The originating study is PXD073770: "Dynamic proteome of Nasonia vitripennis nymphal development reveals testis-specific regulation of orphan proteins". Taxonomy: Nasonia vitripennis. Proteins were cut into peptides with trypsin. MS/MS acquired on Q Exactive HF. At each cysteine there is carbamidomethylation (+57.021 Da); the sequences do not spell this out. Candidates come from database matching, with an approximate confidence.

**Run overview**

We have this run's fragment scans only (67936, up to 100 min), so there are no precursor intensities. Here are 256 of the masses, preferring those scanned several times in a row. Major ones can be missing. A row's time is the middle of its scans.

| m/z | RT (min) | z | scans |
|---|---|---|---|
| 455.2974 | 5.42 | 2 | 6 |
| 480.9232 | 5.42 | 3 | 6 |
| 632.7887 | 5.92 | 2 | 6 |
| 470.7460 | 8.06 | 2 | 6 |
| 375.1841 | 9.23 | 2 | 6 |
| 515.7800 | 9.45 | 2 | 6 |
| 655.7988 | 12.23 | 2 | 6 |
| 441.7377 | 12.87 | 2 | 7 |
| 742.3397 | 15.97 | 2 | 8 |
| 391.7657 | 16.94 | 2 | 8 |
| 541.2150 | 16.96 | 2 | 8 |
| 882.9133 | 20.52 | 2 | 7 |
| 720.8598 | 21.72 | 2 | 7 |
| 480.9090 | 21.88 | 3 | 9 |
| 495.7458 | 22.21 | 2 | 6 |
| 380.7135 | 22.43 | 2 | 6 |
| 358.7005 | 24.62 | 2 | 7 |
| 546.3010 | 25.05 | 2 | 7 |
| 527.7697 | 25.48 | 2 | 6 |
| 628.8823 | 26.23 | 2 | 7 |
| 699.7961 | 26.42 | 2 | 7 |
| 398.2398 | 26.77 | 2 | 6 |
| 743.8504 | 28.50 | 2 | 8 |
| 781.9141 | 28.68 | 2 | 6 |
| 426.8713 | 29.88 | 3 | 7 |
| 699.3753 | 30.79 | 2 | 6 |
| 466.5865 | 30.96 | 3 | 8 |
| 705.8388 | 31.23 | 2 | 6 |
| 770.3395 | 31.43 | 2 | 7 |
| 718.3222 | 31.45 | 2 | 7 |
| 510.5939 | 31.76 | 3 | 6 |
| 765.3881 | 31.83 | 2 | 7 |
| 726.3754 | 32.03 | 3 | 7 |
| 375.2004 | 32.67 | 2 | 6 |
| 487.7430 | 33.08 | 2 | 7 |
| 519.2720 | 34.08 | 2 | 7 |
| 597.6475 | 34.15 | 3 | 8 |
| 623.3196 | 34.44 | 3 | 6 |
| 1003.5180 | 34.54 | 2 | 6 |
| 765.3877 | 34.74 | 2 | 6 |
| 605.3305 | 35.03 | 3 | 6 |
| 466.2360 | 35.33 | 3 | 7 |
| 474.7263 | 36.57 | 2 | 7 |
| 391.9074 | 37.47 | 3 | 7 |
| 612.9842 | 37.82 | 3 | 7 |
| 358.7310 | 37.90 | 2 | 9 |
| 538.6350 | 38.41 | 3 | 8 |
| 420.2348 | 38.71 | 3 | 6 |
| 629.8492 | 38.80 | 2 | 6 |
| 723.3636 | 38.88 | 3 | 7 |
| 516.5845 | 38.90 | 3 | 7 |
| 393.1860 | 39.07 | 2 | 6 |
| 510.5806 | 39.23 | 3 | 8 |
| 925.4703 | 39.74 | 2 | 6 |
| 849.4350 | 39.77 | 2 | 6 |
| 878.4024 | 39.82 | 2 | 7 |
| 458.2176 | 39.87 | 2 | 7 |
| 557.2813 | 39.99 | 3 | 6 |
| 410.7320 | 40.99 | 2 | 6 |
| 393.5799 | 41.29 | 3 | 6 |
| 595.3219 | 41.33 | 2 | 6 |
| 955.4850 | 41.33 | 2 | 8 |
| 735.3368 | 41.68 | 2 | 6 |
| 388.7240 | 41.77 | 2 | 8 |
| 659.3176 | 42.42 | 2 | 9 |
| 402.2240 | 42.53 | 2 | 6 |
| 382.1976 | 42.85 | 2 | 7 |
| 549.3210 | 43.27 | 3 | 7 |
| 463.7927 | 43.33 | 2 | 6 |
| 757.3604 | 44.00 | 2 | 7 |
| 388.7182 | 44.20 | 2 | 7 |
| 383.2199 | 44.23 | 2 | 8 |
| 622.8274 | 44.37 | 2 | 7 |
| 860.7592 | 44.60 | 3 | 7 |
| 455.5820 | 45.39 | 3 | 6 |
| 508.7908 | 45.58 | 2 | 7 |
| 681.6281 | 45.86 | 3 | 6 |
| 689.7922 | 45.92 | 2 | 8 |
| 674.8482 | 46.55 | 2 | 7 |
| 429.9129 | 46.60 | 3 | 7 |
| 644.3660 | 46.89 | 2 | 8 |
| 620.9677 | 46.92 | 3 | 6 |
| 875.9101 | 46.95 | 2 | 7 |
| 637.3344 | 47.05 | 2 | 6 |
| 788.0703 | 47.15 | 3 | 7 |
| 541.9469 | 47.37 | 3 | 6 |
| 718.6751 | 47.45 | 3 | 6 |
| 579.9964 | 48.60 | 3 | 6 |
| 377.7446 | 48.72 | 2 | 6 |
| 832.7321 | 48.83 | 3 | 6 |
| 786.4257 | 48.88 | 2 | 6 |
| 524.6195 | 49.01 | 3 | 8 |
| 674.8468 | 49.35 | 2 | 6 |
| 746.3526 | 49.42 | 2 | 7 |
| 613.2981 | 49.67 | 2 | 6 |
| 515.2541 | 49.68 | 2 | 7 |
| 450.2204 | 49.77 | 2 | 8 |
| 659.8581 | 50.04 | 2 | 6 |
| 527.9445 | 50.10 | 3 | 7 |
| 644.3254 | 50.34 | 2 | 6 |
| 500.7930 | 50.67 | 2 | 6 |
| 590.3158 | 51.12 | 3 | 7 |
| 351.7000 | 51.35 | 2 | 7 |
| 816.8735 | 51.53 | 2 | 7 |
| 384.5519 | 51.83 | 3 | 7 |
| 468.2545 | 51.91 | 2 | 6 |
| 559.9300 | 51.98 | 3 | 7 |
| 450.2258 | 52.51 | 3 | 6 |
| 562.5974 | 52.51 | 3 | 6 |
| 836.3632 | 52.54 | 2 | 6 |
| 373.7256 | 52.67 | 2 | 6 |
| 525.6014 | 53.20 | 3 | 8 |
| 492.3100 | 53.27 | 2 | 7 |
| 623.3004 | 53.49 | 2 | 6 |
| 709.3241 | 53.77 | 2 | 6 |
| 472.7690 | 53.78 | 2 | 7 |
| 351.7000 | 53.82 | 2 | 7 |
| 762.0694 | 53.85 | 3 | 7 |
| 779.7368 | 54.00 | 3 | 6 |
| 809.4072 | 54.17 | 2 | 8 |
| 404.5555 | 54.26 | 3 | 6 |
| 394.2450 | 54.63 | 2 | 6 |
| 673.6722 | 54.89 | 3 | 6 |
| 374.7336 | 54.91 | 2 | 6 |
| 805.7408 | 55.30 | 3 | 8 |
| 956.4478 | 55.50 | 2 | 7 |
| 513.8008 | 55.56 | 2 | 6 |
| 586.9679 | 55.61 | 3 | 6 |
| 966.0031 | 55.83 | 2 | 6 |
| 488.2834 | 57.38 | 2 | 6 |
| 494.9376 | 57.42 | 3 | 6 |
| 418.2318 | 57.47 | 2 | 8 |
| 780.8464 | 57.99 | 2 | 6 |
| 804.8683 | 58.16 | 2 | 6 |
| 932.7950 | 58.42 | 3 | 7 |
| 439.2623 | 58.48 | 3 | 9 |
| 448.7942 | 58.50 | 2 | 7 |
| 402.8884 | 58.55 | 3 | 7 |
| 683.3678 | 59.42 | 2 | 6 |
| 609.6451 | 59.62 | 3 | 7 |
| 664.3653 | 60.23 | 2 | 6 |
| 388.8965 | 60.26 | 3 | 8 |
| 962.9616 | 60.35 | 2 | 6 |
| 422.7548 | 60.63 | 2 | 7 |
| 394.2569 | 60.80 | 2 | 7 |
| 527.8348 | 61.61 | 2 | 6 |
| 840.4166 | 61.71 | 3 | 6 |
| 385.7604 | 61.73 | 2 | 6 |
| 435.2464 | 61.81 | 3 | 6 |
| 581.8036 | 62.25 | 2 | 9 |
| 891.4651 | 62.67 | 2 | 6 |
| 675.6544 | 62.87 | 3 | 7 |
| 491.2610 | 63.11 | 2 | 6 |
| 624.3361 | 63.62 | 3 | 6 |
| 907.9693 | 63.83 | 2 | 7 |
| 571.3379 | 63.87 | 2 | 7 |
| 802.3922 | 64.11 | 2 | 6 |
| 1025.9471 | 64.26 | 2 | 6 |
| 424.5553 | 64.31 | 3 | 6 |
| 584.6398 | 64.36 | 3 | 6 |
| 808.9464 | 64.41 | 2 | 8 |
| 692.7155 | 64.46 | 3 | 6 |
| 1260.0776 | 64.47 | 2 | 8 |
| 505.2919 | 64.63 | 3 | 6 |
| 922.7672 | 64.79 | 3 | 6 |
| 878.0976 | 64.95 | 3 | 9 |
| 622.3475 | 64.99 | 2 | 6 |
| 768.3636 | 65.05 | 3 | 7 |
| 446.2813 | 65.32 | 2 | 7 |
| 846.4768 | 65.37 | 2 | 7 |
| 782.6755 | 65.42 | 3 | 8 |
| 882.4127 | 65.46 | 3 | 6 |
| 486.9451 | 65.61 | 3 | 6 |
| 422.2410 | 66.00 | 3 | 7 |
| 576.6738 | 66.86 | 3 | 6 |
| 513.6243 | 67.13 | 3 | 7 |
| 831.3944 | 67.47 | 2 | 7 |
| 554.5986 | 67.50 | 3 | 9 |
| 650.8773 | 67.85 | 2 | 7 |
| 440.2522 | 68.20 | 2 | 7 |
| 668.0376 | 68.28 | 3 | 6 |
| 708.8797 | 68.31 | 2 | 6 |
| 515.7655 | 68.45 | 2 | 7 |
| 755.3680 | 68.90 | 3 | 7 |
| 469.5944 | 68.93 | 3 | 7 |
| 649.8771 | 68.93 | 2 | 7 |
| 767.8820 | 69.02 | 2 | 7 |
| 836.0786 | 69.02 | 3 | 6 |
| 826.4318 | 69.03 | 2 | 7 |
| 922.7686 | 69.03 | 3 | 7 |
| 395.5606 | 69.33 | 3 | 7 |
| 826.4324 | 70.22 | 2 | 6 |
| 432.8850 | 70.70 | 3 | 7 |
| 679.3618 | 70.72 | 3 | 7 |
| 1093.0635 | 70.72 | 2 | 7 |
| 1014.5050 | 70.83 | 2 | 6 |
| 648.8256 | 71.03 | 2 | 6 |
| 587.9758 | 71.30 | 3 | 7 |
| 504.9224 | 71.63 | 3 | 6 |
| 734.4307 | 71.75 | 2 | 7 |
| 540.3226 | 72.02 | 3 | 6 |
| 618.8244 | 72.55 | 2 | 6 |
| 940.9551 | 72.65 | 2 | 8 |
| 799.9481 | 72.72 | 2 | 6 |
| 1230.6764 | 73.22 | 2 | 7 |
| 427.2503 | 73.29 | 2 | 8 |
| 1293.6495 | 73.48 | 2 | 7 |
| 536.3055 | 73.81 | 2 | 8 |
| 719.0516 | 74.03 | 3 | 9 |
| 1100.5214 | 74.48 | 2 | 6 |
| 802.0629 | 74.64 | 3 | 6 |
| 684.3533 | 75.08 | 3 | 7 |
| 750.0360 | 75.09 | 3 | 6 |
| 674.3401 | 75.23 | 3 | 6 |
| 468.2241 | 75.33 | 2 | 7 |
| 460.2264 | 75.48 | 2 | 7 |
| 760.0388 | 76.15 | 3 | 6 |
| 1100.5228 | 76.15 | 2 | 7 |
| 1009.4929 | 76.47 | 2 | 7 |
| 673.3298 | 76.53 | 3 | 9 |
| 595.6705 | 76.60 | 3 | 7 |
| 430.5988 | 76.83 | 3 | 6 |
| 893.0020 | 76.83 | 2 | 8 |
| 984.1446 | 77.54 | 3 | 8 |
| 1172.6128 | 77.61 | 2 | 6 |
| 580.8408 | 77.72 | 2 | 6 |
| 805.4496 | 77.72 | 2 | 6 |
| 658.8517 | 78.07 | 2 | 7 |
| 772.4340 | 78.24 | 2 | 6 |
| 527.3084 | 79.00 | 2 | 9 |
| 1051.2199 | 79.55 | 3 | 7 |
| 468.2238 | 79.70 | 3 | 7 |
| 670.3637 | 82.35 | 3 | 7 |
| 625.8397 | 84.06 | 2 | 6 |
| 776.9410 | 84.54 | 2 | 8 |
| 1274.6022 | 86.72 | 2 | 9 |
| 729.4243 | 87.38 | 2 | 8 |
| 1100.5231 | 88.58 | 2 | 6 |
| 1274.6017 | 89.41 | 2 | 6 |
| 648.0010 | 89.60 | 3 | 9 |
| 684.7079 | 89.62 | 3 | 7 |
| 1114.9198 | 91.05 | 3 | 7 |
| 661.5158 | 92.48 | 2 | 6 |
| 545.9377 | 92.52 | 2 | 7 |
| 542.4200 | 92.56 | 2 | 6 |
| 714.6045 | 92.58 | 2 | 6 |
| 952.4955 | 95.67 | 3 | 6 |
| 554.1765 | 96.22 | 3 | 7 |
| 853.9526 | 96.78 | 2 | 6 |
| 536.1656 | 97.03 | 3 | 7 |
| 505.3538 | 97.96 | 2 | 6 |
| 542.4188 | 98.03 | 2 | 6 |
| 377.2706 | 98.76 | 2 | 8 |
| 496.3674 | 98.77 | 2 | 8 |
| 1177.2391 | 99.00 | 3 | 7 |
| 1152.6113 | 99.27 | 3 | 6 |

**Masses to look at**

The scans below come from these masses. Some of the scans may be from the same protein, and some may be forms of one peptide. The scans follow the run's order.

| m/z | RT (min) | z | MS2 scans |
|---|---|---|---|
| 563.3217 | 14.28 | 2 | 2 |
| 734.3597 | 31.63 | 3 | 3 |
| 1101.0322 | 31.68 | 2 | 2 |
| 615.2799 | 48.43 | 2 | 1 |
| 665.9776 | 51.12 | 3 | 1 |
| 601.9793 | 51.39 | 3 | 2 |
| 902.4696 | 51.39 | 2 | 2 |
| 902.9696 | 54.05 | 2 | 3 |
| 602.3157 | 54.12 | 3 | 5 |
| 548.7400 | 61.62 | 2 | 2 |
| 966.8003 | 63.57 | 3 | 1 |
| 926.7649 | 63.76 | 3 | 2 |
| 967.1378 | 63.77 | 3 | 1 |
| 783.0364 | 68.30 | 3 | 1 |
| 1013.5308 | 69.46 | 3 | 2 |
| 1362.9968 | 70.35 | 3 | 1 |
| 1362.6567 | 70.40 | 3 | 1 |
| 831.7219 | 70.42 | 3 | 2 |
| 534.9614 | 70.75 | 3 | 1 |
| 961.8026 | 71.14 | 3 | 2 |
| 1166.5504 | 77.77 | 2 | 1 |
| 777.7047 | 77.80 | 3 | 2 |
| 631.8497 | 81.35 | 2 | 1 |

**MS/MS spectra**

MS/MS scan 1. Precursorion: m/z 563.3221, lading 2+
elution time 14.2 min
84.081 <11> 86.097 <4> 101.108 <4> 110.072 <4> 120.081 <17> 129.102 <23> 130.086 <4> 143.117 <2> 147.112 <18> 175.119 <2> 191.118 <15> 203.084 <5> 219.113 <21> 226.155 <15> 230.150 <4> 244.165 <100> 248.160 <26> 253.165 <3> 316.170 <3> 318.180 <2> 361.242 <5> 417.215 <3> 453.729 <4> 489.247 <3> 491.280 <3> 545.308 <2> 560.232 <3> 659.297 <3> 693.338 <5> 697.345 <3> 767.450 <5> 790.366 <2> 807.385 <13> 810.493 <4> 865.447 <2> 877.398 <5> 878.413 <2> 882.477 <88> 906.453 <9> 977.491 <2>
Fragment annotation:
147.11,y1
244.17,y2
767.45,b6
882.48,b7
129.10,y1-H2O
130.09,y1-NH3
226.16,y2-H2O
253.17,b2-NH3
865.45,b7-NH3
84.08,imm K-NH3
86.10,imm L/I
101.11,imm K
Plausible peptides:
1. IRQQLQDPK - 0.90
Source protein: Reticulon-like protein (A0A7M7T9Y5)
Probably mixed in: FAVNSDKDTK/2 at m/z 562.78, with b2 219.11, y2 248.16, b3 318.18, y4 491.28, y6 693.34, y7 807.39, y8 906.45, y9 977.49

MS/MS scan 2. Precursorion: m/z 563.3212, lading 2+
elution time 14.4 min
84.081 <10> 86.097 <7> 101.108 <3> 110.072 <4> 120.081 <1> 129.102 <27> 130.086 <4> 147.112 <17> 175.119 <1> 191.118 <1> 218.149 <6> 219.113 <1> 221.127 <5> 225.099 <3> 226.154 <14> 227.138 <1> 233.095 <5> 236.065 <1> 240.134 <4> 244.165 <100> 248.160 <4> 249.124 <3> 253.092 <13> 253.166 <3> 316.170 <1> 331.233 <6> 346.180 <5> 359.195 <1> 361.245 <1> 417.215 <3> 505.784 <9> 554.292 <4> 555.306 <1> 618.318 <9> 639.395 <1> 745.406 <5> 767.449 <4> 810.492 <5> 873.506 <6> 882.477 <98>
Same precursor as scan 1 and at about the same time. Shared peaks include scan 1's b6, b7, y1 and y2.
Fragment annotation:
147.11,y1
244.17,y2
359.20,y3
639.40,b5
767.45,b6
882.48,b7
129.10,y1-H2O
130.09,y1-NH3
226.15,y2-H2O
227.14,y2-NH3
253.17,b2-NH3
84.08,imm K-NH3
86.10,imm L/I
101.11,imm K
Plausible peptides:
1. IRQQLQDPK - 0.98
Source protein: Reticulon-like protein (A0A7M7T9Y5)

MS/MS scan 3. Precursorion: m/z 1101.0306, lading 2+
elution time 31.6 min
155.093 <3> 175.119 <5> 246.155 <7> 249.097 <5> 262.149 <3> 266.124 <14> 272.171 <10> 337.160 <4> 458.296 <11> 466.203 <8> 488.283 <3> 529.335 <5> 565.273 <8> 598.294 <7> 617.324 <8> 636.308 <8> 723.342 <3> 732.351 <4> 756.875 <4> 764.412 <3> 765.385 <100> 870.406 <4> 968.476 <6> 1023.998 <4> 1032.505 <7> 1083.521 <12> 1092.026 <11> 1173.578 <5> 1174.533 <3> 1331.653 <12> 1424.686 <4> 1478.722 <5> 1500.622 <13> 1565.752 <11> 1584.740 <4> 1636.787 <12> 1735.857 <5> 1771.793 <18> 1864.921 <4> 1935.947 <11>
Fragment annotation:
175.12,y1
246.16,y2
488.28,y4
617.32,y5
732.35,y6
1173.58,y10
1331.65,y12
1478.72,y13
1565.75,y14
1636.79,y15
1735.86,y16
1935.95,y18
968.48,y18++
1032.51,y19++
266.12,b2
337.16,b3
466.20,b4
565.27,b5
636.31,b6
723.34,b7
870.41,b8
1584.74,b15
1024.00,y19-NH3++
249.10,b2-NH3
1092.03,p-H2O++
Plausible peptides:
1. HQAEVASFGTGQQKDELEAR - 0.99
Source protein: Reticulon-like protein (A0A7M7T9Y5)

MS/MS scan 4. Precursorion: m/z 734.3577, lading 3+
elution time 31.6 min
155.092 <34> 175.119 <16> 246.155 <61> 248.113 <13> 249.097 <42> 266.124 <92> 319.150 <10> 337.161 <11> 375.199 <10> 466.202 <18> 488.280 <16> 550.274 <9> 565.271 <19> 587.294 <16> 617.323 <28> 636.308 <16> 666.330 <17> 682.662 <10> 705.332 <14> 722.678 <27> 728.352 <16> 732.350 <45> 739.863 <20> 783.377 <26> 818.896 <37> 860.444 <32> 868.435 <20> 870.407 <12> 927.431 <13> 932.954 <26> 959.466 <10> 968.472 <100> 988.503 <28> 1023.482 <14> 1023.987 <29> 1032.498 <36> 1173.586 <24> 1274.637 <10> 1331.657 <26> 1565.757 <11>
Same neutral mass as scan 3, at another charge and at about the same time. Recurring here: scan 3's y4, y5, y6, y10, y12, y14, y18++ and y19++.
Fragment annotation:
175.12,y1
246.16,y2
375.20,y3
488.28,y4
617.32,y5
732.35,y6
860.44,y7
988.50,y8
1173.59,y10
587.29,y10++
1274.64,y11
1331.66,y12
666.33,y12++
739.86,y13++
1565.76,y14
783.38,y14++
818.90,y15++
868.44,y16++
932.95,y17++
968.47,y18++
1032.50,y19++
266.12,b2
337.16,b3
466.20,b4
565.27,b5
636.31,b6
870.41,b8
927.43,b9
550.27,y9-NH3++
959.47,y18-H2O++
1023.99,y19-NH3++
248.11,b2-H2O
249.10,b2-NH3
319.15,b3-H2O
705.33,b7-H2O
728.35,p-H2O+++
Plausible peptides:
1. HQAEVASFGTGQQKDELEAR - 0.99
Source protein: Reticulon-like protein (A0A7M7T9Y5)

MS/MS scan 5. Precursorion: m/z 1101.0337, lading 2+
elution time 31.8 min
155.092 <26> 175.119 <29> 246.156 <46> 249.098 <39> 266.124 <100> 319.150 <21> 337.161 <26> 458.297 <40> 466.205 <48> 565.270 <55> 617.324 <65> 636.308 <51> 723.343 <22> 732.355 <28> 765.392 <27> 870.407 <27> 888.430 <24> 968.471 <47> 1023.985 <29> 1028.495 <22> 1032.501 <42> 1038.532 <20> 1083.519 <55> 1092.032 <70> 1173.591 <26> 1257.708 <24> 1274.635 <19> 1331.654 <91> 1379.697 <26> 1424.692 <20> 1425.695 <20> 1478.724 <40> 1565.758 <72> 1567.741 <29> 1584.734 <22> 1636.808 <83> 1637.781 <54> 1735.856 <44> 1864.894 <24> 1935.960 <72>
Same neutral mass as scan 4, at another charge and at about the same time. Shared peaks include that scan's y5, y6, y10, y11, y12, y14, y18++ and y19++.
Fragment annotation:
175.12,y1
246.16,y2
617.32,y5
732.36,y6
1173.59,y10
1274.64,y11
1331.65,y12
1478.72,y13
1565.76,y14
1636.81,y15
1735.86,y16
1864.89,y17
1935.96,y18
968.47,y18++
1032.50,y19++
266.12,b2
337.16,b3
466.21,b4
565.27,b5
636.31,b6
723.34,b7
870.41,b8
1584.73,b15
1023.99,y19-NH3++
249.10,b2-NH3
319.15,b3-H2O
1092.03,p-H2O++
Plausible peptides:
1. HQAEVASFGTGQQKDELEAR - 0.99
Source protein: Reticulon-like protein (A0A7M7T9Y5)

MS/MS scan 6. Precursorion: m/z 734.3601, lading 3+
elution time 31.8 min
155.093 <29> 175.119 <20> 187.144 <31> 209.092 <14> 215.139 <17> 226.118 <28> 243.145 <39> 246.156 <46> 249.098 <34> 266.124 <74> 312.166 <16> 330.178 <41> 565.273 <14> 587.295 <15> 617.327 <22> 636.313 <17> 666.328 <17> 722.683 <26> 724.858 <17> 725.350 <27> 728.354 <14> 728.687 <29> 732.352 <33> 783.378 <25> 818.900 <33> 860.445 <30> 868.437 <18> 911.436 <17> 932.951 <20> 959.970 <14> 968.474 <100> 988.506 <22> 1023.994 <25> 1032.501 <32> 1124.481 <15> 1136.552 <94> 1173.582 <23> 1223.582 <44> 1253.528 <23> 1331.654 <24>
Same neutral mass as scan 5, in a different charge state and at about the same time. Recurring here: that scan's y1, y2, y5, y6, y10, y12, y18++ and y19++.
Fragment annotation:
175.12,y1
246.16,y2
617.33,y5
732.35,y6
860.45,y7
988.51,y8
1173.58,y10
587.30,y10++
1331.65,y12
666.33,y12++
783.38,y14++
818.90,y15++
868.44,y16++
932.95,y17++
968.47,y18++
1032.50,y19++
266.12,b2
565.27,b5
636.31,b6
1023.99,y19-NH3++
249.10,b2-NH3
728.35,p-H2O+++
728.69,p-NH3+++
Plausible peptides:
1. HQAEVASFGTGQQKDELEAR - 0.99
Source protein: Reticulon-like protein (A0A7M7T9Y5)
Probably mixed in: NKSPQSFAALCSR/2 at m/z 733.37, with b2 243.15, b3 330.18, y8 911.44, y10 1136.55, y11 1223.58

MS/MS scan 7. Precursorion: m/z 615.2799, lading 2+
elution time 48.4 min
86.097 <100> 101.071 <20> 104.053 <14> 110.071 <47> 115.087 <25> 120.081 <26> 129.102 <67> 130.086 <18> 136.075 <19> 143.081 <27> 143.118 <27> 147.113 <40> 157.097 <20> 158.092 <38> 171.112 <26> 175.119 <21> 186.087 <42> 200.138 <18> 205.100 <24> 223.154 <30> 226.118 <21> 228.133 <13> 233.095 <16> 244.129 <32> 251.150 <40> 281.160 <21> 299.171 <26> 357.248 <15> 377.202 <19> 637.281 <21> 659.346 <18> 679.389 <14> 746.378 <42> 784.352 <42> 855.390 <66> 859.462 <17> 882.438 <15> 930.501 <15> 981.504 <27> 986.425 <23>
Fragment annotation:
147.11,y1
377.20,y3
637.28,y5
784.35,y6
855.39,y7
986.43,y8
143.08,b2
244.13,b3
129.10,y1-H2O
130.09,y1-NH3
226.12,b3-H2O
115.09,a2
104.05,imm M
120.08,imm F
Plausible peptides:
1. AATMAFMETEK - 0.99
Source protein: Reticulon-like protein (A0A7M7T9Y5)

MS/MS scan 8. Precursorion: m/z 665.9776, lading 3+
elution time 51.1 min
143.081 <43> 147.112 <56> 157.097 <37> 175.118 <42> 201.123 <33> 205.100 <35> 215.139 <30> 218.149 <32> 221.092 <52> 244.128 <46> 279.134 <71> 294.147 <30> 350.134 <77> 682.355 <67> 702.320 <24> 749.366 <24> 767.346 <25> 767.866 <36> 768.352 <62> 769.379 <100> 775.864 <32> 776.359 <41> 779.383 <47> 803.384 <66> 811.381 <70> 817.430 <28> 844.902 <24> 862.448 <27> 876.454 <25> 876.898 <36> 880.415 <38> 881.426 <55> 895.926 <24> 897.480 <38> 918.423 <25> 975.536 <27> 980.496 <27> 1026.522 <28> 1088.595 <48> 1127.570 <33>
Compared with scan 7, the neutral mass is about 766.37 Da heavier. Shared peaks include that scan's b2, b3 and y1.
Fragment annotation:
147.11,y1
218.15,y2
682.36,y6
769.38,y7
897.48,y8
1026.52,y9
1127.57,y10
775.86,y13++
811.38,y14++
876.90,y15++
143.08,b2
244.13,b3
201.12,y2-NH3
767.35,y13-NH3++
779.38,y14-CH4SO++
844.90,y15-CH4SO++
918.42,y16-H2O++
221.09,int YG
776.36,y13++ 13C
Plausible peptides:
1. AATMAFM(+15.99)ETEKSPYGFAK - 0.95
Source protein: Reticulon-like protein (A0A7M7T9Y5)

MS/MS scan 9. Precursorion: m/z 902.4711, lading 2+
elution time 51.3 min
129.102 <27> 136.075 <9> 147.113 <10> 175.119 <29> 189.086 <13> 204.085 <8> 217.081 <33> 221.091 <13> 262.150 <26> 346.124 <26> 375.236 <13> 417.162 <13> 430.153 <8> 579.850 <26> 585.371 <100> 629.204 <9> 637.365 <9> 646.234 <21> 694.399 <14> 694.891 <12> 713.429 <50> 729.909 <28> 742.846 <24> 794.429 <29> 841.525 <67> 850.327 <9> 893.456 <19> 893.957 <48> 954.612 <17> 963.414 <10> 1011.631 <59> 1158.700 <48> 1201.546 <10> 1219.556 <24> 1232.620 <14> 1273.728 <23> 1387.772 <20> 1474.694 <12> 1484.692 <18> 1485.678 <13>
Fragment annotation:
175.12,y1
262.15,y2
375.24,y3
585.37,y5
713.43,y6
841.53,y7
954.61,y8
1011.63,y9
1158.70,y10
579.85,y10++
1273.73,y11
637.37,y11++
1387.77,y12
694.40,y12++
729.91,y13++
794.43,y14++
217.08,b2
346.12,b3
417.16,b4
646.23,b6
850.33,b8
963.41,b9
1219.56,b11
629.20,b6-NH3
1201.55,b11-H2O
189.09,a2
893.46,p-H2O++
893.96,p-NH3++
Plausible peptides:
1. SEEANDFGIKQPIISR - 0.90
Source protein: Reticulon-like protein (A0A7M7T9Y5)

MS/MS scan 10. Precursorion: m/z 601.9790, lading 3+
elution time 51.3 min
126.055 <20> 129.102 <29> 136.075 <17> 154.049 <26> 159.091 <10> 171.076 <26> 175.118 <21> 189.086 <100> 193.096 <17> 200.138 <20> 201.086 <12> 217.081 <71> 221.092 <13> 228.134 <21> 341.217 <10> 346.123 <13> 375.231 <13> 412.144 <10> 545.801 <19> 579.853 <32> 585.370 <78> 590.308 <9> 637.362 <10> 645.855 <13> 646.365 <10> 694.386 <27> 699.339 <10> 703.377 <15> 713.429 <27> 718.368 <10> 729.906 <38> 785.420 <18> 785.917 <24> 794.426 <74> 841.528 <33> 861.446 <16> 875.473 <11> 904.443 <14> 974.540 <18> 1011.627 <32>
The same neutral mass as scan 9, at another charge and at about the same time. The peaks in common include that scan's y6, y7, y9, y10++, y11++, y12++, y13++ and y14++.
Fragment annotation:
175.12,y1
375.23,y3
585.37,y5
713.43,y6
841.53,y7
1011.63,y9
579.85,y10++
637.36,y11++
694.39,y12++
729.91,y13++
794.43,y14++
217.08,b2
346.12,b3
785.42,y14-H2O++
785.92,y14-NH3++
189.09,a2
201.09,int EA
Plausible peptides:
1. SEEANDFGIKQPIISR - 0.99
Source protein: Reticulon-like protein (A0A7M7T9Y5)

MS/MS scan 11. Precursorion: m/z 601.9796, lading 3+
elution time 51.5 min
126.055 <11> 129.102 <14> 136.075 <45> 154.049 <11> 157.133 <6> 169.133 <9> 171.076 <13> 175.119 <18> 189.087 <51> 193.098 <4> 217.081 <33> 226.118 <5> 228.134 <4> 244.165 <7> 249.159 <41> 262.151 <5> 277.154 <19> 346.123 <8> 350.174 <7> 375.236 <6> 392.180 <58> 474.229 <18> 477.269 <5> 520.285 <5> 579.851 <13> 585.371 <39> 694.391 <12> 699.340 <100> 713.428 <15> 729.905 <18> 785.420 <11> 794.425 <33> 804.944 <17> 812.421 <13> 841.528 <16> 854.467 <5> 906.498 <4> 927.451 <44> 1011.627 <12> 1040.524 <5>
Same precursor as scan 10 and at about the same time. Shared peaks include scan 10's y5, y6, y7, y9, y10++, y12++, y13++ and y14++.
Fragment annotation:
175.12,y1
262.15,y2
375.24,y3
585.37,y5
713.43,y6
841.53,y7
1011.63,y9
579.85,y10++
694.39,y12++
729.91,y13++
794.43,y14++
217.08,b2
346.12,b3
785.42,y14-H2O++
189.09,a2
Plausible peptides:
1. SEEANDFGIKQPIISR - 0.99
Source protein: Reticulon-like protein (A0A7M7T9Y5)
Probably mixed in: YLDLPQPSDR/2 at m/z 602.30, with b2 277.15, b3 392.18, y4 474.23, y6 699.34, y7 812.42, y8 927.45

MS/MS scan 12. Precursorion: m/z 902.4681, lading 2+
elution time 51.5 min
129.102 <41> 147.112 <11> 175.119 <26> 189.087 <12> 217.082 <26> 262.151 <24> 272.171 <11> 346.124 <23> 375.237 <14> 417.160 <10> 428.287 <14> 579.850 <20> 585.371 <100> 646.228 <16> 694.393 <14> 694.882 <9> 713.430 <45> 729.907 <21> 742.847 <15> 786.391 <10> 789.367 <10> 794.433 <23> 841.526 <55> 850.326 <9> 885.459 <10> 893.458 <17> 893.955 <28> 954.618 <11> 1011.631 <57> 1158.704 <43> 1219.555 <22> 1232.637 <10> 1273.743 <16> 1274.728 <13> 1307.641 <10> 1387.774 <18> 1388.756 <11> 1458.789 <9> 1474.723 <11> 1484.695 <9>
The same neutral mass as scan 11, at another charge and at about the same time. Shared peaks include that scan's y5, y6, y7, y9, y10++, y12++, y13++ and y14++.
Fragment annotation:
175.12,y1
262.15,y2
375.24,y3
585.37,y5
713.43,y6
841.53,y7
954.62,y8
1011.63,y9
1158.70,y10
579.85,y10++
1273.74,y11
1387.77,y12
694.39,y12++
1458.79,y13
729.91,y13++
794.43,y14++
217.08,b2
346.12,b3
417.16,b4
646.23,b6
850.33,b8
1219.56,b11
189.09,a2
893.46,p-H2O++
893.96,p-NH3++
Plausible peptides:
1. SEEANDFGIKQPIISR - 0.99
Source protein: Reticulon-like protein (A0A7M7T9Y5)

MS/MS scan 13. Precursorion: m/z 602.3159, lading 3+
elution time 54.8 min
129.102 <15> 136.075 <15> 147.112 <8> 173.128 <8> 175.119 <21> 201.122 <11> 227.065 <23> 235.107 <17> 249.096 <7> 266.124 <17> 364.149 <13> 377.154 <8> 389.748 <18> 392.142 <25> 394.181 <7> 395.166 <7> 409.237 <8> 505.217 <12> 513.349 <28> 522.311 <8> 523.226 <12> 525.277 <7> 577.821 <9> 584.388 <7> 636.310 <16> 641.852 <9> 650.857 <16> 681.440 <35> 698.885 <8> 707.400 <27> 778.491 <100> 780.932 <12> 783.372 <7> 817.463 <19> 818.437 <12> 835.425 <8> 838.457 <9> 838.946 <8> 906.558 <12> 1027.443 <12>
Fragment annotation:
175.12,y1
513.35,y4
584.39,y5
681.44,y6
778.49,y7
389.75,y7++
906.56,y8
522.31,y9++
650.86,y11++
707.40,y12++
780.93,y13++
838.46,y14++
392.14,b3
1027.44,b8
577.82,y10-NH3++
641.85,y11-H2O++
698.89,y12-NH3++
227.07,b2-H2O
505.22,b8-H2O++
364.15,a3
266.12,int QH
377.15,int EQH-H2O
394.18,int QHQ
395.17,int EQH
523.23,int EQHQ
Plausible peptides:
1. (+42.01)-SDFLEQHQPPAPLKR - 0.99
Source protein: Reticulon-like protein (A0A7M7T9Y5)

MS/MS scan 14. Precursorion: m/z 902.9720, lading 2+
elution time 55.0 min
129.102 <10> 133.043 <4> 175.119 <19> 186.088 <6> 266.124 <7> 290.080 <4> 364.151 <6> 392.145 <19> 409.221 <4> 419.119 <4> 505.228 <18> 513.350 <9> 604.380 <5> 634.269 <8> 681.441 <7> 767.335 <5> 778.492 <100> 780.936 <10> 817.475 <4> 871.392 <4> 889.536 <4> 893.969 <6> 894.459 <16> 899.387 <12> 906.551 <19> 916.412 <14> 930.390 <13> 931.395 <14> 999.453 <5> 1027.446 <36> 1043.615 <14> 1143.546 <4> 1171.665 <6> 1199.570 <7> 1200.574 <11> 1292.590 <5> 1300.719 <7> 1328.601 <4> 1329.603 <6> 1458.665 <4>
Same neutral mass as scan 13, in a different charge state and at about the same time. Shared peaks include that scan's b3, b8, y1, y4, y6, y7, y8 and y13++.
Fragment annotation:
175.12,y1
513.35,y4
681.44,y6
778.49,y7
906.55,y8
1043.62,y9
1171.67,y10
1300.72,y11
780.94,y13++
392.15,b3
505.23,b4
634.27,b5
899.39,b7
1027.45,b8
1292.59,b11
364.15,a3
871.39,a7
999.45,a8
893.97,p-H2O++
894.46,p-NH3++
266.12,int QH
604.38,int PPAPLK
Plausible peptides:
1. (+42.01)-SDFLEQHQPPAPLKR - 0.99
Source protein: Reticulon-like protein (A0A7M7T9Y5)
Probably mixed in: GQCEEGLVYNEDSFR/2 at m/z 901.89, with b2 186.09, y3 409.22, y6 767.34, y7 930.39, y10 1199.57

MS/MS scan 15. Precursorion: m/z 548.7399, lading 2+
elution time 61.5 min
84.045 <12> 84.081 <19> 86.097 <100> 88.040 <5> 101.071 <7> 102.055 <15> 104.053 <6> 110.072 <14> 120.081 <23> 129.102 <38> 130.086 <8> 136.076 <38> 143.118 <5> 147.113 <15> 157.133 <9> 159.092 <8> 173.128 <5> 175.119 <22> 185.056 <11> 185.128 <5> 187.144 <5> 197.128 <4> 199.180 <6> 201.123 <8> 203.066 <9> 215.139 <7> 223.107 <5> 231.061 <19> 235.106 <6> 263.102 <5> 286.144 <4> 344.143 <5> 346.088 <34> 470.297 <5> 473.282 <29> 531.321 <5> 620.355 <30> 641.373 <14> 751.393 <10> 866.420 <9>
Fragment annotation:
175.12,y1
473.28,y4
620.36,y5
751.39,y6
866.42,y7
231.06,b2
346.09,b3
88.04,a1
203.07,a2
84.05,imm Q-NH3
86.10,imm L/I
101.07,imm Q
104.05,imm M
120.08,imm F
Plausible peptides:
1. DDDMFGLQR - 0.99
Source protein: Reticulon-like protein (A0A7M7T9Y5)

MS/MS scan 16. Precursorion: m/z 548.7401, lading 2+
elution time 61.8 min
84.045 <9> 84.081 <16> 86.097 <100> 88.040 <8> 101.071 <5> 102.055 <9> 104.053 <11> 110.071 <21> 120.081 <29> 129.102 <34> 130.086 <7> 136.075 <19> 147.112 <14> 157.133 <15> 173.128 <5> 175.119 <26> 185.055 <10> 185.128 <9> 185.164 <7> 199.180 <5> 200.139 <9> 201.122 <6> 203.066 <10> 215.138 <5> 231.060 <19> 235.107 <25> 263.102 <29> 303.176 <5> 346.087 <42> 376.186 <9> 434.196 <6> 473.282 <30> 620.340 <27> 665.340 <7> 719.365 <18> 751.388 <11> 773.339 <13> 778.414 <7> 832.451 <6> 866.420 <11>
The same precursor as scan 15 and at about the same time. Recurring here: scan 15's b2, b3, y1, y4, y6 and y7.
Fragment annotation:
175.12,y1
303.18,y2
473.28,y4
751.39,y6
866.42,y7
231.06,b2
346.09,b3
88.04,a1
203.07,a2
84.05,imm Q-NH3
86.10,imm L/I
101.07,imm Q
104.05,imm M
120.08,imm F
Plausible peptides:
1. DDDMFGLQR - 0.99
Source protein: Reticulon-like protein (A0A7M7T9Y5)

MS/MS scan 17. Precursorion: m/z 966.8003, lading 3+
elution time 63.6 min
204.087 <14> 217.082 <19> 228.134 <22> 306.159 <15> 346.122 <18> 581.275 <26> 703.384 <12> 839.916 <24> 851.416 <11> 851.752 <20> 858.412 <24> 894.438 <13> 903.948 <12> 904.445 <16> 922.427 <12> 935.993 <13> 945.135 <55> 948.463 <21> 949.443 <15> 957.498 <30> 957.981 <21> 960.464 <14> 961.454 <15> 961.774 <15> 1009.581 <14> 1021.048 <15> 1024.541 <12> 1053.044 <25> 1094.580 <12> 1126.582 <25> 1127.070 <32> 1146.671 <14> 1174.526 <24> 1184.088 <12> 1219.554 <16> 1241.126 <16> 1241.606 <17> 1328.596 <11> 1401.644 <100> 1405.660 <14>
Fragment annotation:
839.92,y14++
903.95,y15++
1024.54,y17++
1053.04,y18++
1126.58,y19++
1184.09,y20++
1241.13,y21++
894.44,y23+++
1405.66,y24++
217.08,b2
346.12,b3
1219.55,b11
703.38,y6-CH4SO
1021.05,y18-CH4SO++
1094.58,y19-CH4SO++
945.14,p-CH4SO+++
960.46,p-H2O+++
904.45,y15++ 13C
Plausible peptides:
1. SEEANDFGIKQPIISRDDDM(+15.99)FGLQR via the M+1 peak - 0.85
Source protein: Reticulon-like protein (A0A7M7T9Y5)

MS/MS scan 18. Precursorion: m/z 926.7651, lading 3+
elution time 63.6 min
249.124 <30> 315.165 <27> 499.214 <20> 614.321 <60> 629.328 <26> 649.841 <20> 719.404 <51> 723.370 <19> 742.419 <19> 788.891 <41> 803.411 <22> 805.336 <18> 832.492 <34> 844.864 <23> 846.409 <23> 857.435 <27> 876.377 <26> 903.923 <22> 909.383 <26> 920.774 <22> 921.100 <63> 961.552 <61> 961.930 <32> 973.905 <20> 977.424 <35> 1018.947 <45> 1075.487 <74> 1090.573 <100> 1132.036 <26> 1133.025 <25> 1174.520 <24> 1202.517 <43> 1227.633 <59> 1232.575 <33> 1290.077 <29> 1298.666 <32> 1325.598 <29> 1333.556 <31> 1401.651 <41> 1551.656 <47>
Fragment annotation:
719.40,y6
832.49,y7
1090.57,y9
1227.63,y10
614.32,y10++
1298.67,y11
649.84,y11++
723.37,y12++
788.89,y13++
846.41,y14++
903.92,y15++
1018.95,y17++
1075.49,y18++
1132.04,y19++
1232.58,y21++
1290.08,y22++
1325.60,y23++
315.17,b3
629.33,b6
742.42,b7
857.44,b8
1202.52,b11
1333.56,b12
1551.66,b14
844.86,b15++
909.38,b16++
973.91,b17++
499.21,b5-NH3
1174.52,a11
920.77,p-H2O+++
921.10,p-NH3+++
Plausible peptides:
1. KADSNLLDDDDMFAHEELSSLKER - 0.99
Source protein: Reticulon-like protein (A0A7M7T9Y5)

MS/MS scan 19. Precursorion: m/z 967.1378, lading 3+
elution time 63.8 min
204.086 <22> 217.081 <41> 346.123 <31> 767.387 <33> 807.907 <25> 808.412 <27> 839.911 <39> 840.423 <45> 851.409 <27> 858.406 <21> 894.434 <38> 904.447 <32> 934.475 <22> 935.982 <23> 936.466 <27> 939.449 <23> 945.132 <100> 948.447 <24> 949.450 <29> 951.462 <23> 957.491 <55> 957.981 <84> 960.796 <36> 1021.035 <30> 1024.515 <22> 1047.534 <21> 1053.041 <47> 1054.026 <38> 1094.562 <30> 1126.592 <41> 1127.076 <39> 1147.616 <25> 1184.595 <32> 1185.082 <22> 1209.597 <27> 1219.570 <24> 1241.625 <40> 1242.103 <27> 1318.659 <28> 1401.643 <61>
Fragment annotation:
767.39,y6
839.91,y14++
1053.04,y18++
894.43,y23+++
217.08,b2
346.12,b3
1219.57,b11
807.91,y14-CH4SO++
945.13,p-CH4SO+++
960.80,p-NH3+++
808.41,y14-CH4SO++ 13C
Plausible peptides:
1. SEEANDFGIKQPIISRDDDM(+15.99)FGLQR via the M+2 peak - 0.85
2. SEEAN(+0.98)DFGIKQPIISRDDDM(+15.99)FGLQR via the M+1 peak - 0.05
Source protein: Reticulon-like protein (A0A7M7T9Y5)

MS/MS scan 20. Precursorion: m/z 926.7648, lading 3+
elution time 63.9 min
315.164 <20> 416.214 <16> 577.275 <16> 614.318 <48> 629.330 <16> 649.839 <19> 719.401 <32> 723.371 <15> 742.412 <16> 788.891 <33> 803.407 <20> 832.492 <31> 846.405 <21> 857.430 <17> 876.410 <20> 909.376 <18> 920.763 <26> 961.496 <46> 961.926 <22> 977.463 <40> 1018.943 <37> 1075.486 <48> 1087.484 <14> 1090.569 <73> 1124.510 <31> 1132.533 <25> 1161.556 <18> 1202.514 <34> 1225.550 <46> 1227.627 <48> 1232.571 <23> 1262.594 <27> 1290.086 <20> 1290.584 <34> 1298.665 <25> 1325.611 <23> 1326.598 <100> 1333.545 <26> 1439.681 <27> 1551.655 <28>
Same precursor as scan 18 and at about the same time. Recurring here: that scan's y12++, y13++, y14++, y17++, y18++, y21++, y22++ and y23++.
Fragment annotation:
719.40,y6
832.49,y7
1090.57,y9
1227.63,y10
614.32,y10++
1298.67,y11
649.84,y11++
723.37,y12++
788.89,y13++
846.41,y14++
1018.94,y17++
1075.49,y18++
1232.57,y21++
1290.09,y22++
1325.61,y23++
315.16,b3
629.33,b6
742.41,b7
857.43,b8
1087.48,b10
1202.51,b11
1333.55,b12
1551.66,b14
909.38,b16++
920.76,p-H2O+++
1290.58,y22++ 13C
Plausible peptides:
1. KADSNLLDDDDMFAHEELSSLKER - 0.99
Source protein: Reticulon-like protein (A0A7M7T9Y5)

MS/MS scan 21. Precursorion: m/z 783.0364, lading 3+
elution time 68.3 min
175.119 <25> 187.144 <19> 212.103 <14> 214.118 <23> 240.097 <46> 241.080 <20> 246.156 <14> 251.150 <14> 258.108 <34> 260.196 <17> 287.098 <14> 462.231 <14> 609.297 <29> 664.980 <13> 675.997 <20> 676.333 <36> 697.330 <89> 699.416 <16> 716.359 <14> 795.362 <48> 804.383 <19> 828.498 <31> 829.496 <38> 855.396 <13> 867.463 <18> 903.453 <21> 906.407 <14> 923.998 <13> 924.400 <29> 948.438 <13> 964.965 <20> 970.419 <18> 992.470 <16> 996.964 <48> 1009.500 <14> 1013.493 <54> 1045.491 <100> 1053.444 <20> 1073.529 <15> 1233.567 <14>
Fragment annotation:
260.20,y2
855.40,y7
970.42,y8
948.44,y16++
996.96,y17++
664.98,y17+++
1045.49,y18++
697.33,y18+++
258.11,b2
964.97,y17-CH4SO++
1013.49,y18-CH4SO++
240.10,b2-H2O
241.08,b2-NH3
795.36,b14-H2O++
Plausible peptides:
1. EQPPSSLYAFEKDDFM(+15.99)GEIK - 0.90
Source protein: Reticulon-like protein (A0A7M7T9Y5)

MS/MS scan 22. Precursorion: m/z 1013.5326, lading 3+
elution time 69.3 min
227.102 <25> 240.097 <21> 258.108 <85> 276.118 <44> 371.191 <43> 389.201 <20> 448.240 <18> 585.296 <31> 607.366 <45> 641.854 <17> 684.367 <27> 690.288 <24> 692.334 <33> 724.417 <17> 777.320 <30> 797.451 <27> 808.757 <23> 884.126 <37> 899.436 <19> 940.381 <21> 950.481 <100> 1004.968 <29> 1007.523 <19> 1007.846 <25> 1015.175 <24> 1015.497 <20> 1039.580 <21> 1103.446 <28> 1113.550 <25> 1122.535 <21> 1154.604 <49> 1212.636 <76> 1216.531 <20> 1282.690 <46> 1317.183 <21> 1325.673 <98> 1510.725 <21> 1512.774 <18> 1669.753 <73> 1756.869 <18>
Fragment annotation:
448.24,y4
585.30,y5
684.37,y6
797.45,y7
1039.58,y9
1154.60,y10
1282.69,y11
641.85,y11++
1212.64,y21++
1325.67,y23++
276.12,b3
389.20,b4
1510.73,b14
1756.87,b16
1317.18,y23-NH3++
258.11,b3-H2O
371.19,b4-H2O
1007.52,p-H2O+++
1007.85,p-NH3+++
227.10,int PE
Plausible peptides:
1. SSTLPEPEKSPELDFVKDEIIVHEATK - 0.90
Source protein: Reticulon-like protein (A0A7M7T9Y5)

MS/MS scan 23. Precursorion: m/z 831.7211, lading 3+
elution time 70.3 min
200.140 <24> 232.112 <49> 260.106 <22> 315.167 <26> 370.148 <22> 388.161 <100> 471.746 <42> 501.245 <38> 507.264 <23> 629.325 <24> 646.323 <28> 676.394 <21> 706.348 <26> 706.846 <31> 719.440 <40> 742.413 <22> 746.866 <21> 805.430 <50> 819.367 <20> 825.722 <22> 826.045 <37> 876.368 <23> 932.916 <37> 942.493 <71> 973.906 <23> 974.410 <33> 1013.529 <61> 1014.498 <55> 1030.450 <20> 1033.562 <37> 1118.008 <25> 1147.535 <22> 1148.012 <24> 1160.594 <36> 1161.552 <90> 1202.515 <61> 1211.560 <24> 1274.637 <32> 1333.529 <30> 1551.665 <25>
Compared with scan 20, this peptide measures about 285.13 Da lighter. The peaks in common include scan 20's b3, b6, b7, b11 and b14. Shifted by that mass, divided by the ion's charge: scan 20's y9 to 805.43 (y7 here), y10 to 942.49 (y8 here), y10++ to 471.75 (y8++ here), y11 to 1013.53 (y9 here), y11++ to 507.26 (y9++ here).
Fragment annotation:
676.39,y6
805.43,y7
942.49,y8
471.75,y8++
1013.53,y9
507.26,y9++
1160.59,y10
646.32,y11++
876.37,y15++
932.92,y16++
200.14,b2
315.17,b3
629.33,b6
742.41,b7
1202.52,b11
1551.67,b14
973.91,b17++
1030.45,b18++
825.72,p-H2O+++
826.05,p-NH3+++
974.41,b17++ 13C
Plausible peptides:
1. KADSNLLDDDDMFAHEELSSLK - 0.99
Source protein: Reticulon-like protein (A0A7M7T9Y5)

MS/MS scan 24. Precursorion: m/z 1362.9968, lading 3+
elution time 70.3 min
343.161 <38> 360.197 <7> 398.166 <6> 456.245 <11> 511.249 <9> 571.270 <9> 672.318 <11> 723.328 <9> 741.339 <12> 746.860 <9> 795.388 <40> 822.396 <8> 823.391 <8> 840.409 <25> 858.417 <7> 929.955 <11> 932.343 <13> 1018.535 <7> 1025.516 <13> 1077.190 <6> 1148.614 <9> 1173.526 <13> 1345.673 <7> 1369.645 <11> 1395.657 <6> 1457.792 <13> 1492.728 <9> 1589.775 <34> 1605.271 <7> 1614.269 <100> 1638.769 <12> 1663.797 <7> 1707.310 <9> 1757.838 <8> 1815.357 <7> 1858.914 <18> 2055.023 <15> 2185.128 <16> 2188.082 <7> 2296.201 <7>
Fragment annotation:
360.20,y4
1025.52,y9
1395.66,y13
1492.73,y14
746.86,y14++
1589.78,y15
795.39,y15++
1858.91,y18
929.96,y18++
2055.02,y20
2296.20,y22
1148.61,y22++
1614.27,y31++
1663.80,y32++
1707.31,y33++
1757.84,y34++
1815.36,y35++
343.16,b3
456.25,b4
571.27,b5
672.32,b6
858.42,b8
1605.27,y31-H2O++
741.34,b7-H2O
840.41,b8-H2O
Plausible peptides:
1. NDLLDTSVPASNSAECDLKPVPATPPPSADFNKFEGGAR via the M+2 peak - 0.90
Source protein: Reticulon-like protein (A0A7M7T9Y5)

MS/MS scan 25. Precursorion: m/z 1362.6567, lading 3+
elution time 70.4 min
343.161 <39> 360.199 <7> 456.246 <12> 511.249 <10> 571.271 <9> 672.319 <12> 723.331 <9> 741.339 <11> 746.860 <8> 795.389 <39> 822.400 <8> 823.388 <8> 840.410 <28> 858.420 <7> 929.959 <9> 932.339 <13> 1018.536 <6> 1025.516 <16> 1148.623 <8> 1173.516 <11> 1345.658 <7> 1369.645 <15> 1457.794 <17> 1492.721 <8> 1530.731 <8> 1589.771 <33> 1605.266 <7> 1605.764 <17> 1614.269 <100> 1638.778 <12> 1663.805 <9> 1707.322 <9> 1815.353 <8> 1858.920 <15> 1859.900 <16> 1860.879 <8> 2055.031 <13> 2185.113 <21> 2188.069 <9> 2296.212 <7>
Fragment annotation:
360.20,y4
1025.52,y9
1492.72,y14
746.86,y14++
1589.77,y15
795.39,y15++
1858.92,y18
929.96,y18++
2055.03,y20
2296.21,y22
1614.27,y31++
1663.81,y32++
1707.32,y33++
1815.35,y35++
343.16,b3
456.25,b4
571.27,b5
672.32,b6
858.42,b8
1345.66,b26++
1530.73,b30++
1605.27,y31-H2O++
1605.76,y31-NH3++
741.34,b7-H2O
840.41,b8-H2O
Plausible peptides:
1. NDLLDTSVPASNSAECDLKPVPATPPPSADFNKFEGGAR via the M+1 peak - 0.90
Source protein: Reticulon-like protein (A0A7M7T9Y5)

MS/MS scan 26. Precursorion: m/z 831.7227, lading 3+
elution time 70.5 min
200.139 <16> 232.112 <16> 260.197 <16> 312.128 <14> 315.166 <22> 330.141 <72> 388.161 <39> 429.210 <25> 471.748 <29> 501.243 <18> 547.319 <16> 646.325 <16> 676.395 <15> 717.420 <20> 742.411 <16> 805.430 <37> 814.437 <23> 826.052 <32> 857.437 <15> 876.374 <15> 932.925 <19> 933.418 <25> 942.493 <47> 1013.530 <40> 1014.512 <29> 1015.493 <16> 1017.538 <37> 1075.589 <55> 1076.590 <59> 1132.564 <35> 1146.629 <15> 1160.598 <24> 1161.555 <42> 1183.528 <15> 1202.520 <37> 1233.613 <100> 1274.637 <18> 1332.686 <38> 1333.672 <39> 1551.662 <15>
Same precursor as scan 23 and at about the same time. Recurring here: that scan's y7, y8, y8++, y9, y10, y11++, y15++ and y16++.
Fragment annotation:
260.20,y2
676.40,y6
805.43,y7
942.49,y8
471.75,y8++
1013.53,y9
1160.60,y10
646.33,y11++
876.37,y15++
932.93,y16++
200.14,b2
315.17,b3
742.41,b7
857.44,b8
1202.52,b11
1551.66,b14
826.05,p-NH3+++
933.42,y16++ 13C
Plausible peptides:
1. KADSNLLDDDDMFAHEELSSLK - 0.99
Source protein: Reticulon-like protein (A0A7M7T9Y5)

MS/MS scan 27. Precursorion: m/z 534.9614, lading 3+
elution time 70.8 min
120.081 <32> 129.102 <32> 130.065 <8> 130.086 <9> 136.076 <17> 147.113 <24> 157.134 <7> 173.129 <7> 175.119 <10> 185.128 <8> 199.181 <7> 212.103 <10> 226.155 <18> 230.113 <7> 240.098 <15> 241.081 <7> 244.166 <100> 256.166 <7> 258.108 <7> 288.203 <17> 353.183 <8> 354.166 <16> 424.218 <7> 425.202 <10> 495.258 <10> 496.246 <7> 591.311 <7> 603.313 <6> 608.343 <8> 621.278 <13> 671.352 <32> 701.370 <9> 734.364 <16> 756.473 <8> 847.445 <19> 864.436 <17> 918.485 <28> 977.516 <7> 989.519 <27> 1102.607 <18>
Fragment annotation:
147.11,y1
244.17,y2
701.37,y5
864.44,y6
977.52,y7
258.11,b2
129.10,y1-H2O
130.09,y1-NH3
226.16,y2-H2O
240.10,b2-H2O
241.08,b2-NH3
353.18,b3-H2O
354.17,b3-NH3
424.22,b4-H2O
425.20,b4-NH3
495.26,b5-H2O
608.34,b6-H2O
671.35,b11-H2O++
230.11,a2
157.13,int LA-CO
185.13,int LA
256.17,int LAA
621.28,int YWRD
136.08,imm Y
Plausible peptides:
1. QELAALIYWRDPK - 0.99
Source protein: a variant or close relative of Reticulon-like protein (A0A7M7T9Y5)

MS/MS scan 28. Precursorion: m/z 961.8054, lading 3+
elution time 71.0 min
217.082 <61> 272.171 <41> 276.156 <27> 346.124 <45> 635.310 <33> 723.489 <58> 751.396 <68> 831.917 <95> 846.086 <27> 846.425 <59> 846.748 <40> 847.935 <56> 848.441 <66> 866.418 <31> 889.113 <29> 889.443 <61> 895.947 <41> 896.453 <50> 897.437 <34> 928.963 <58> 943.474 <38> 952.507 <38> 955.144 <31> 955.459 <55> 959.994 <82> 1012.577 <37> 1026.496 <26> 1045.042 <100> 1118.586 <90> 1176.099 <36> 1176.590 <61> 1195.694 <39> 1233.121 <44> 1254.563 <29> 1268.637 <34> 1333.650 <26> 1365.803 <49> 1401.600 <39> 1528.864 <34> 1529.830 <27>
Fragment annotation:
751.40,y6
866.42,y7
831.92,y14++
895.95,y15++
959.99,y16++
1045.04,y18++
1118.59,y19++
1176.10,y20++
1233.12,y21++
1268.64,y22++
846.09,y22+++
889.11,y23+++
217.08,b2
346.12,b3
955.46,p-NH3+++
846.43,y22+++ 13C
889.44,y23+++ 13C
896.45,y15++ 13C
Plausible peptides:
1. SEEANDFGIKQPIISRDDDMFGLQR via the M+2 peak - 0.90
Source protein: Reticulon-like protein (A0A7M7T9Y5)

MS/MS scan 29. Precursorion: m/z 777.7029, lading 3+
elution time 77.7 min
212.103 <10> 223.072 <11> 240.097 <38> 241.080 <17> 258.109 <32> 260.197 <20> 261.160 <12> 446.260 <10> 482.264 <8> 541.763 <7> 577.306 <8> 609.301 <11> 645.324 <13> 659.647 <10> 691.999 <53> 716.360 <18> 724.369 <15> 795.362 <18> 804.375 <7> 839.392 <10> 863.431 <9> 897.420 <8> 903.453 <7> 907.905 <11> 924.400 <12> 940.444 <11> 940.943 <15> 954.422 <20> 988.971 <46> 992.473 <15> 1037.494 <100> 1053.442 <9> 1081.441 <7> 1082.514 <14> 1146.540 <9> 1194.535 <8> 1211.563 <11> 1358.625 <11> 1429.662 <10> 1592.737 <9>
Relative to scan 21, the neutral mass is about 16.00 Da lighter. Recurring here: that scan's b2 and y2. Shifted by that mass, divided by the ion's charge: that scan's y7 to 839.39, y8 to 954.42, y16++ to 940.44, y17++ to 988.97, y17+++ to 659.65.
Fragment annotation:
260.20,y2
446.26,y4
577.31,y5
724.37,y6
839.39,y7
954.42,y8
1082.51,y9
541.76,y9++
1211.56,y10
1358.63,y11
1429.66,y12
1592.74,y13
940.44,y16++
988.97,y17++
659.65,y17+++
1037.49,y18++
692.00,y18+++
258.11,b2
804.38,b14++
1194.54,y10-NH3
240.10,b2-H2O
241.08,b2-NH3
795.36,b14-H2O++
482.26,int PPSSL
645.32,int PPSSLY
940.94,y16++ 13C
Plausible peptides:
1. EQPPSSLYAFEKDDFMGEIK - 0.99
Source protein: Reticulon-like protein (A0A7M7T9Y5)

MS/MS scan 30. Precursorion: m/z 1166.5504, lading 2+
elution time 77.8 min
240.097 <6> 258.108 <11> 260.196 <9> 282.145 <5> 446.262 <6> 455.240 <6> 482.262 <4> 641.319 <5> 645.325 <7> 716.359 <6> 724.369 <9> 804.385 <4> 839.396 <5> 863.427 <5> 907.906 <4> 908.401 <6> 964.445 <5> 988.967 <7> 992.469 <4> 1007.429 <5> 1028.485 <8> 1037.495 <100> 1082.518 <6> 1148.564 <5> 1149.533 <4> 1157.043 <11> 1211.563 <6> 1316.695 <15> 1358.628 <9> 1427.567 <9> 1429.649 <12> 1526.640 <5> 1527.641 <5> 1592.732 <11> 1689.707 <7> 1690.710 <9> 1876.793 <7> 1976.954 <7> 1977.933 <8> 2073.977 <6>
Fragment annotation:
260.20,y2
446.26,y4
724.37,y6
839.40,y7
1082.52,y9
1211.56,y10
1358.63,y11
1592.73,y13
988.97,y17++
2073.98,y18
1037.50,y18++
258.11,b2
1028.49,y18-H2O++
240.10,b2-H2O
1157.04,p-H2O++
282.15,int PPS
482.26,int PPSSL
645.33,int PPSSLY
Plausible peptides:
1. EQPPSSLYAFEKDDFMGEIK via the M+1 peak - 0.99
Source protein: Reticulon-like protein (A0A7M7T9Y5)

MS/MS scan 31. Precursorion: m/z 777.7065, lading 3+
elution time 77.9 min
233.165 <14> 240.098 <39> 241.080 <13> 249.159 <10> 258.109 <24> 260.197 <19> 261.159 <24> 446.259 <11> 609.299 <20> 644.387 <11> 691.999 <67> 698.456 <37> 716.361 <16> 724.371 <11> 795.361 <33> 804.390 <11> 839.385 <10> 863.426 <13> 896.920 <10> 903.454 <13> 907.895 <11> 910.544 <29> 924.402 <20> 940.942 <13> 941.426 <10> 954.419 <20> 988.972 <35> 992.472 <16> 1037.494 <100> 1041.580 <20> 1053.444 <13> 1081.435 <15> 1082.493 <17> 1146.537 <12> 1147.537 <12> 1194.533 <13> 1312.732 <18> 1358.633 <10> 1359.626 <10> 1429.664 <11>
The same precursor as scan 29 and at about the same time. The peaks in common include that scan's y6, y7, y8, y11, y12, y17++, y18++ and y18+++.
Fragment annotation:
260.20,y2
446.26,y4
724.37,y6
839.39,y7
954.42,y8
1358.63,y11
1429.66,y12
896.92,y15++
988.97,y17++
1037.49,y18++
692.00,y18+++
258.11,b2
1194.53,y10-NH3
240.10,b2-H2O
241.08,b2-NH3
795.36,b14-H2O++
1359.63,y11 13C
Plausible peptides:
1. EQPPSSLYAFEKDDFMGEIK - 0.90
Source protein: Reticulon-like protein (A0A7M7T9Y5)

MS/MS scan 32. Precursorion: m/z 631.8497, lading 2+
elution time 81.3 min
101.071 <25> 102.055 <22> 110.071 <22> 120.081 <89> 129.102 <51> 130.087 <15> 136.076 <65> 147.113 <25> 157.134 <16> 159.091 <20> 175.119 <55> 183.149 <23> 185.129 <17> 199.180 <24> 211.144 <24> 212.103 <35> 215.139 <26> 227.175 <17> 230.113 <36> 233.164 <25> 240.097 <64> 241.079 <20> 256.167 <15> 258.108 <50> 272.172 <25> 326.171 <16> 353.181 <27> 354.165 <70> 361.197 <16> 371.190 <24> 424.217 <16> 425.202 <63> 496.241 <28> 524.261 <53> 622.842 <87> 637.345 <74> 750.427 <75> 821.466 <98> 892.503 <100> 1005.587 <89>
Relative to scan 27, the neutral mass is about 340.18 Da lighter. The peaks in common include that scan's b2. Shifted by that mass: scan 27's y5 to 361.20 (y2 here), y6 to 524.26 (y3 here), y7 to 637.35 (y4 here).
Fragment annotation:
175.12,y1
361.20,y2
524.26,y3
637.35,y4
750.43,y5
821.47,y6
892.50,y7
1005.59,y8
258.11,b2
371.19,b3
240.10,b2-H2O
241.08,b2-NH3
353.18,b3-H2O
354.17,b3-NH3
424.22,b4-H2O
425.20,b4-NH3
496.24,b5-NH3
101.07,a1
230.11,a2
622.84,p-H2O++
157.13,int LA-CO
185.13,int LA
199.18,int LI-CO
227.18,int LI
256.17,int LAA
102.06,imm E
136.08,imm Y
159.09,imm W
Plausible peptides:
1. QELAALIYWR - 0.99
Source protein: a variant or close relative of Reticulon-like protein (A0A7M7T9Y5)

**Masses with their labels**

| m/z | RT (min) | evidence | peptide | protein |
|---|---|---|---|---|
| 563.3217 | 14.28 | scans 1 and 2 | IRQQLQDPK | Reticulon-like protein (A0A7M7T9Y5) |
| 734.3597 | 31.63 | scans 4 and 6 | HQAEVASFGTGQQKDELEAR | Reticulon-like protein (A0A7M7T9Y5) |
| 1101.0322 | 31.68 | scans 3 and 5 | HQAEVASFGTGQQKDELEAR | Reticulon-like protein (A0A7M7T9Y5) |
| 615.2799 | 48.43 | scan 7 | AATMAFMETEK | Reticulon-like protein (A0A7M7T9Y5) |
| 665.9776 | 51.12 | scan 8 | AATMAFM(+15.99)ETEKSPYGFAK | Reticulon-like protein (A0A7M7T9Y5) |
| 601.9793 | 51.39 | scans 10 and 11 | SEEANDFGIKQPIISR | Reticulon-like protein (A0A7M7T9Y5) |
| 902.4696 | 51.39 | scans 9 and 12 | SEEANDFGIKQPIISR | Reticulon-like protein (A0A7M7T9Y5) |
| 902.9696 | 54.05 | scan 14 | (+42.01)-SDFLEQHQPPAPLKR | Reticulon-like protein (A0A7M7T9Y5) |
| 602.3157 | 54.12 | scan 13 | (+42.01)-SDFLEQHQPPAPLKR | Reticulon-like protein (A0A7M7T9Y5) |
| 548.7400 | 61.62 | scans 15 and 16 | DDDMFGLQR | Reticulon-like protein (A0A7M7T9Y5) |
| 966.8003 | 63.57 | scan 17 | SEEANDFGIKQPIISRDDDM(+15.99)FGLQR via the M+1 peak | Reticulon-like protein (A0A7M7T9Y5) |
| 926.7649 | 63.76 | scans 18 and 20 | KADSNLLDDDDMFAHEELSSLKER | Reticulon-like protein (A0A7M7T9Y5) |
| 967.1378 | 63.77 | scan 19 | SEEANDFGIKQPIISRDDDM(+15.99)FGLQR via the M+2 peak | Reticulon-like protein (A0A7M7T9Y5) |
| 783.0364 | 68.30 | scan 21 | EQPPSSLYAFEKDDFM(+15.99)GEIK | Reticulon-like protein (A0A7M7T9Y5) |
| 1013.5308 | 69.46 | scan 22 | SSTLPEPEKSPELDFVKDEIIVHEATK | Reticulon-like protein (A0A7M7T9Y5) |
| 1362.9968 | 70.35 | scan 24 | NDLLDTSVPASNSAECDLKPVPATPPPSADFNKFEGGAR via the M+2 peak | Reticulon-like protein (A0A7M7T9Y5) |
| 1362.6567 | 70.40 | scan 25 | NDLLDTSVPASNSAECDLKPVPATPPPSADFNKFEGGAR via the M+1 peak | Reticulon-like protein (A0A7M7T9Y5) |
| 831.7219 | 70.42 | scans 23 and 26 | KADSNLLDDDDMFAHEELSSLK | Reticulon-like protein (A0A7M7T9Y5) |
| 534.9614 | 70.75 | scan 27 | QELAALIYWRDPK | a variant or close relative of Reticulon-like protein (A0A7M7T9Y5) |
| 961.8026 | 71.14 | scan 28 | SEEANDFGIKQPIISRDDDMFGLQR via the M+2 peak | Reticulon-like protein (A0A7M7T9Y5) |
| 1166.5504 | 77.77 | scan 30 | EQPPSSLYAFEKDDFMGEIK via the M+1 peak | Reticulon-like protein (A0A7M7T9Y5) |
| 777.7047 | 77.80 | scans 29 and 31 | EQPPSSLYAFEKDDFMGEIK | Reticulon-like protein (A0A7M7T9Y5) |
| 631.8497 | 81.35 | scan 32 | QELAALIYWR | a variant or close relative of Reticulon-like protein (A0A7M7T9Y5) |

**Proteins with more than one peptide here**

- Scans 1, 2, 3, 4, 5, 6, 7, 8, 9, 10, 11, 12, 13, 14, 15, 16, 17, 18, 19, 20, 21, 22, 23, 24, 25, 26, 27, 28, 29, 30, 31 and 32: 15 peptides of Reticulon-like protein (A0A7M7T9Y5) or of its close relatives.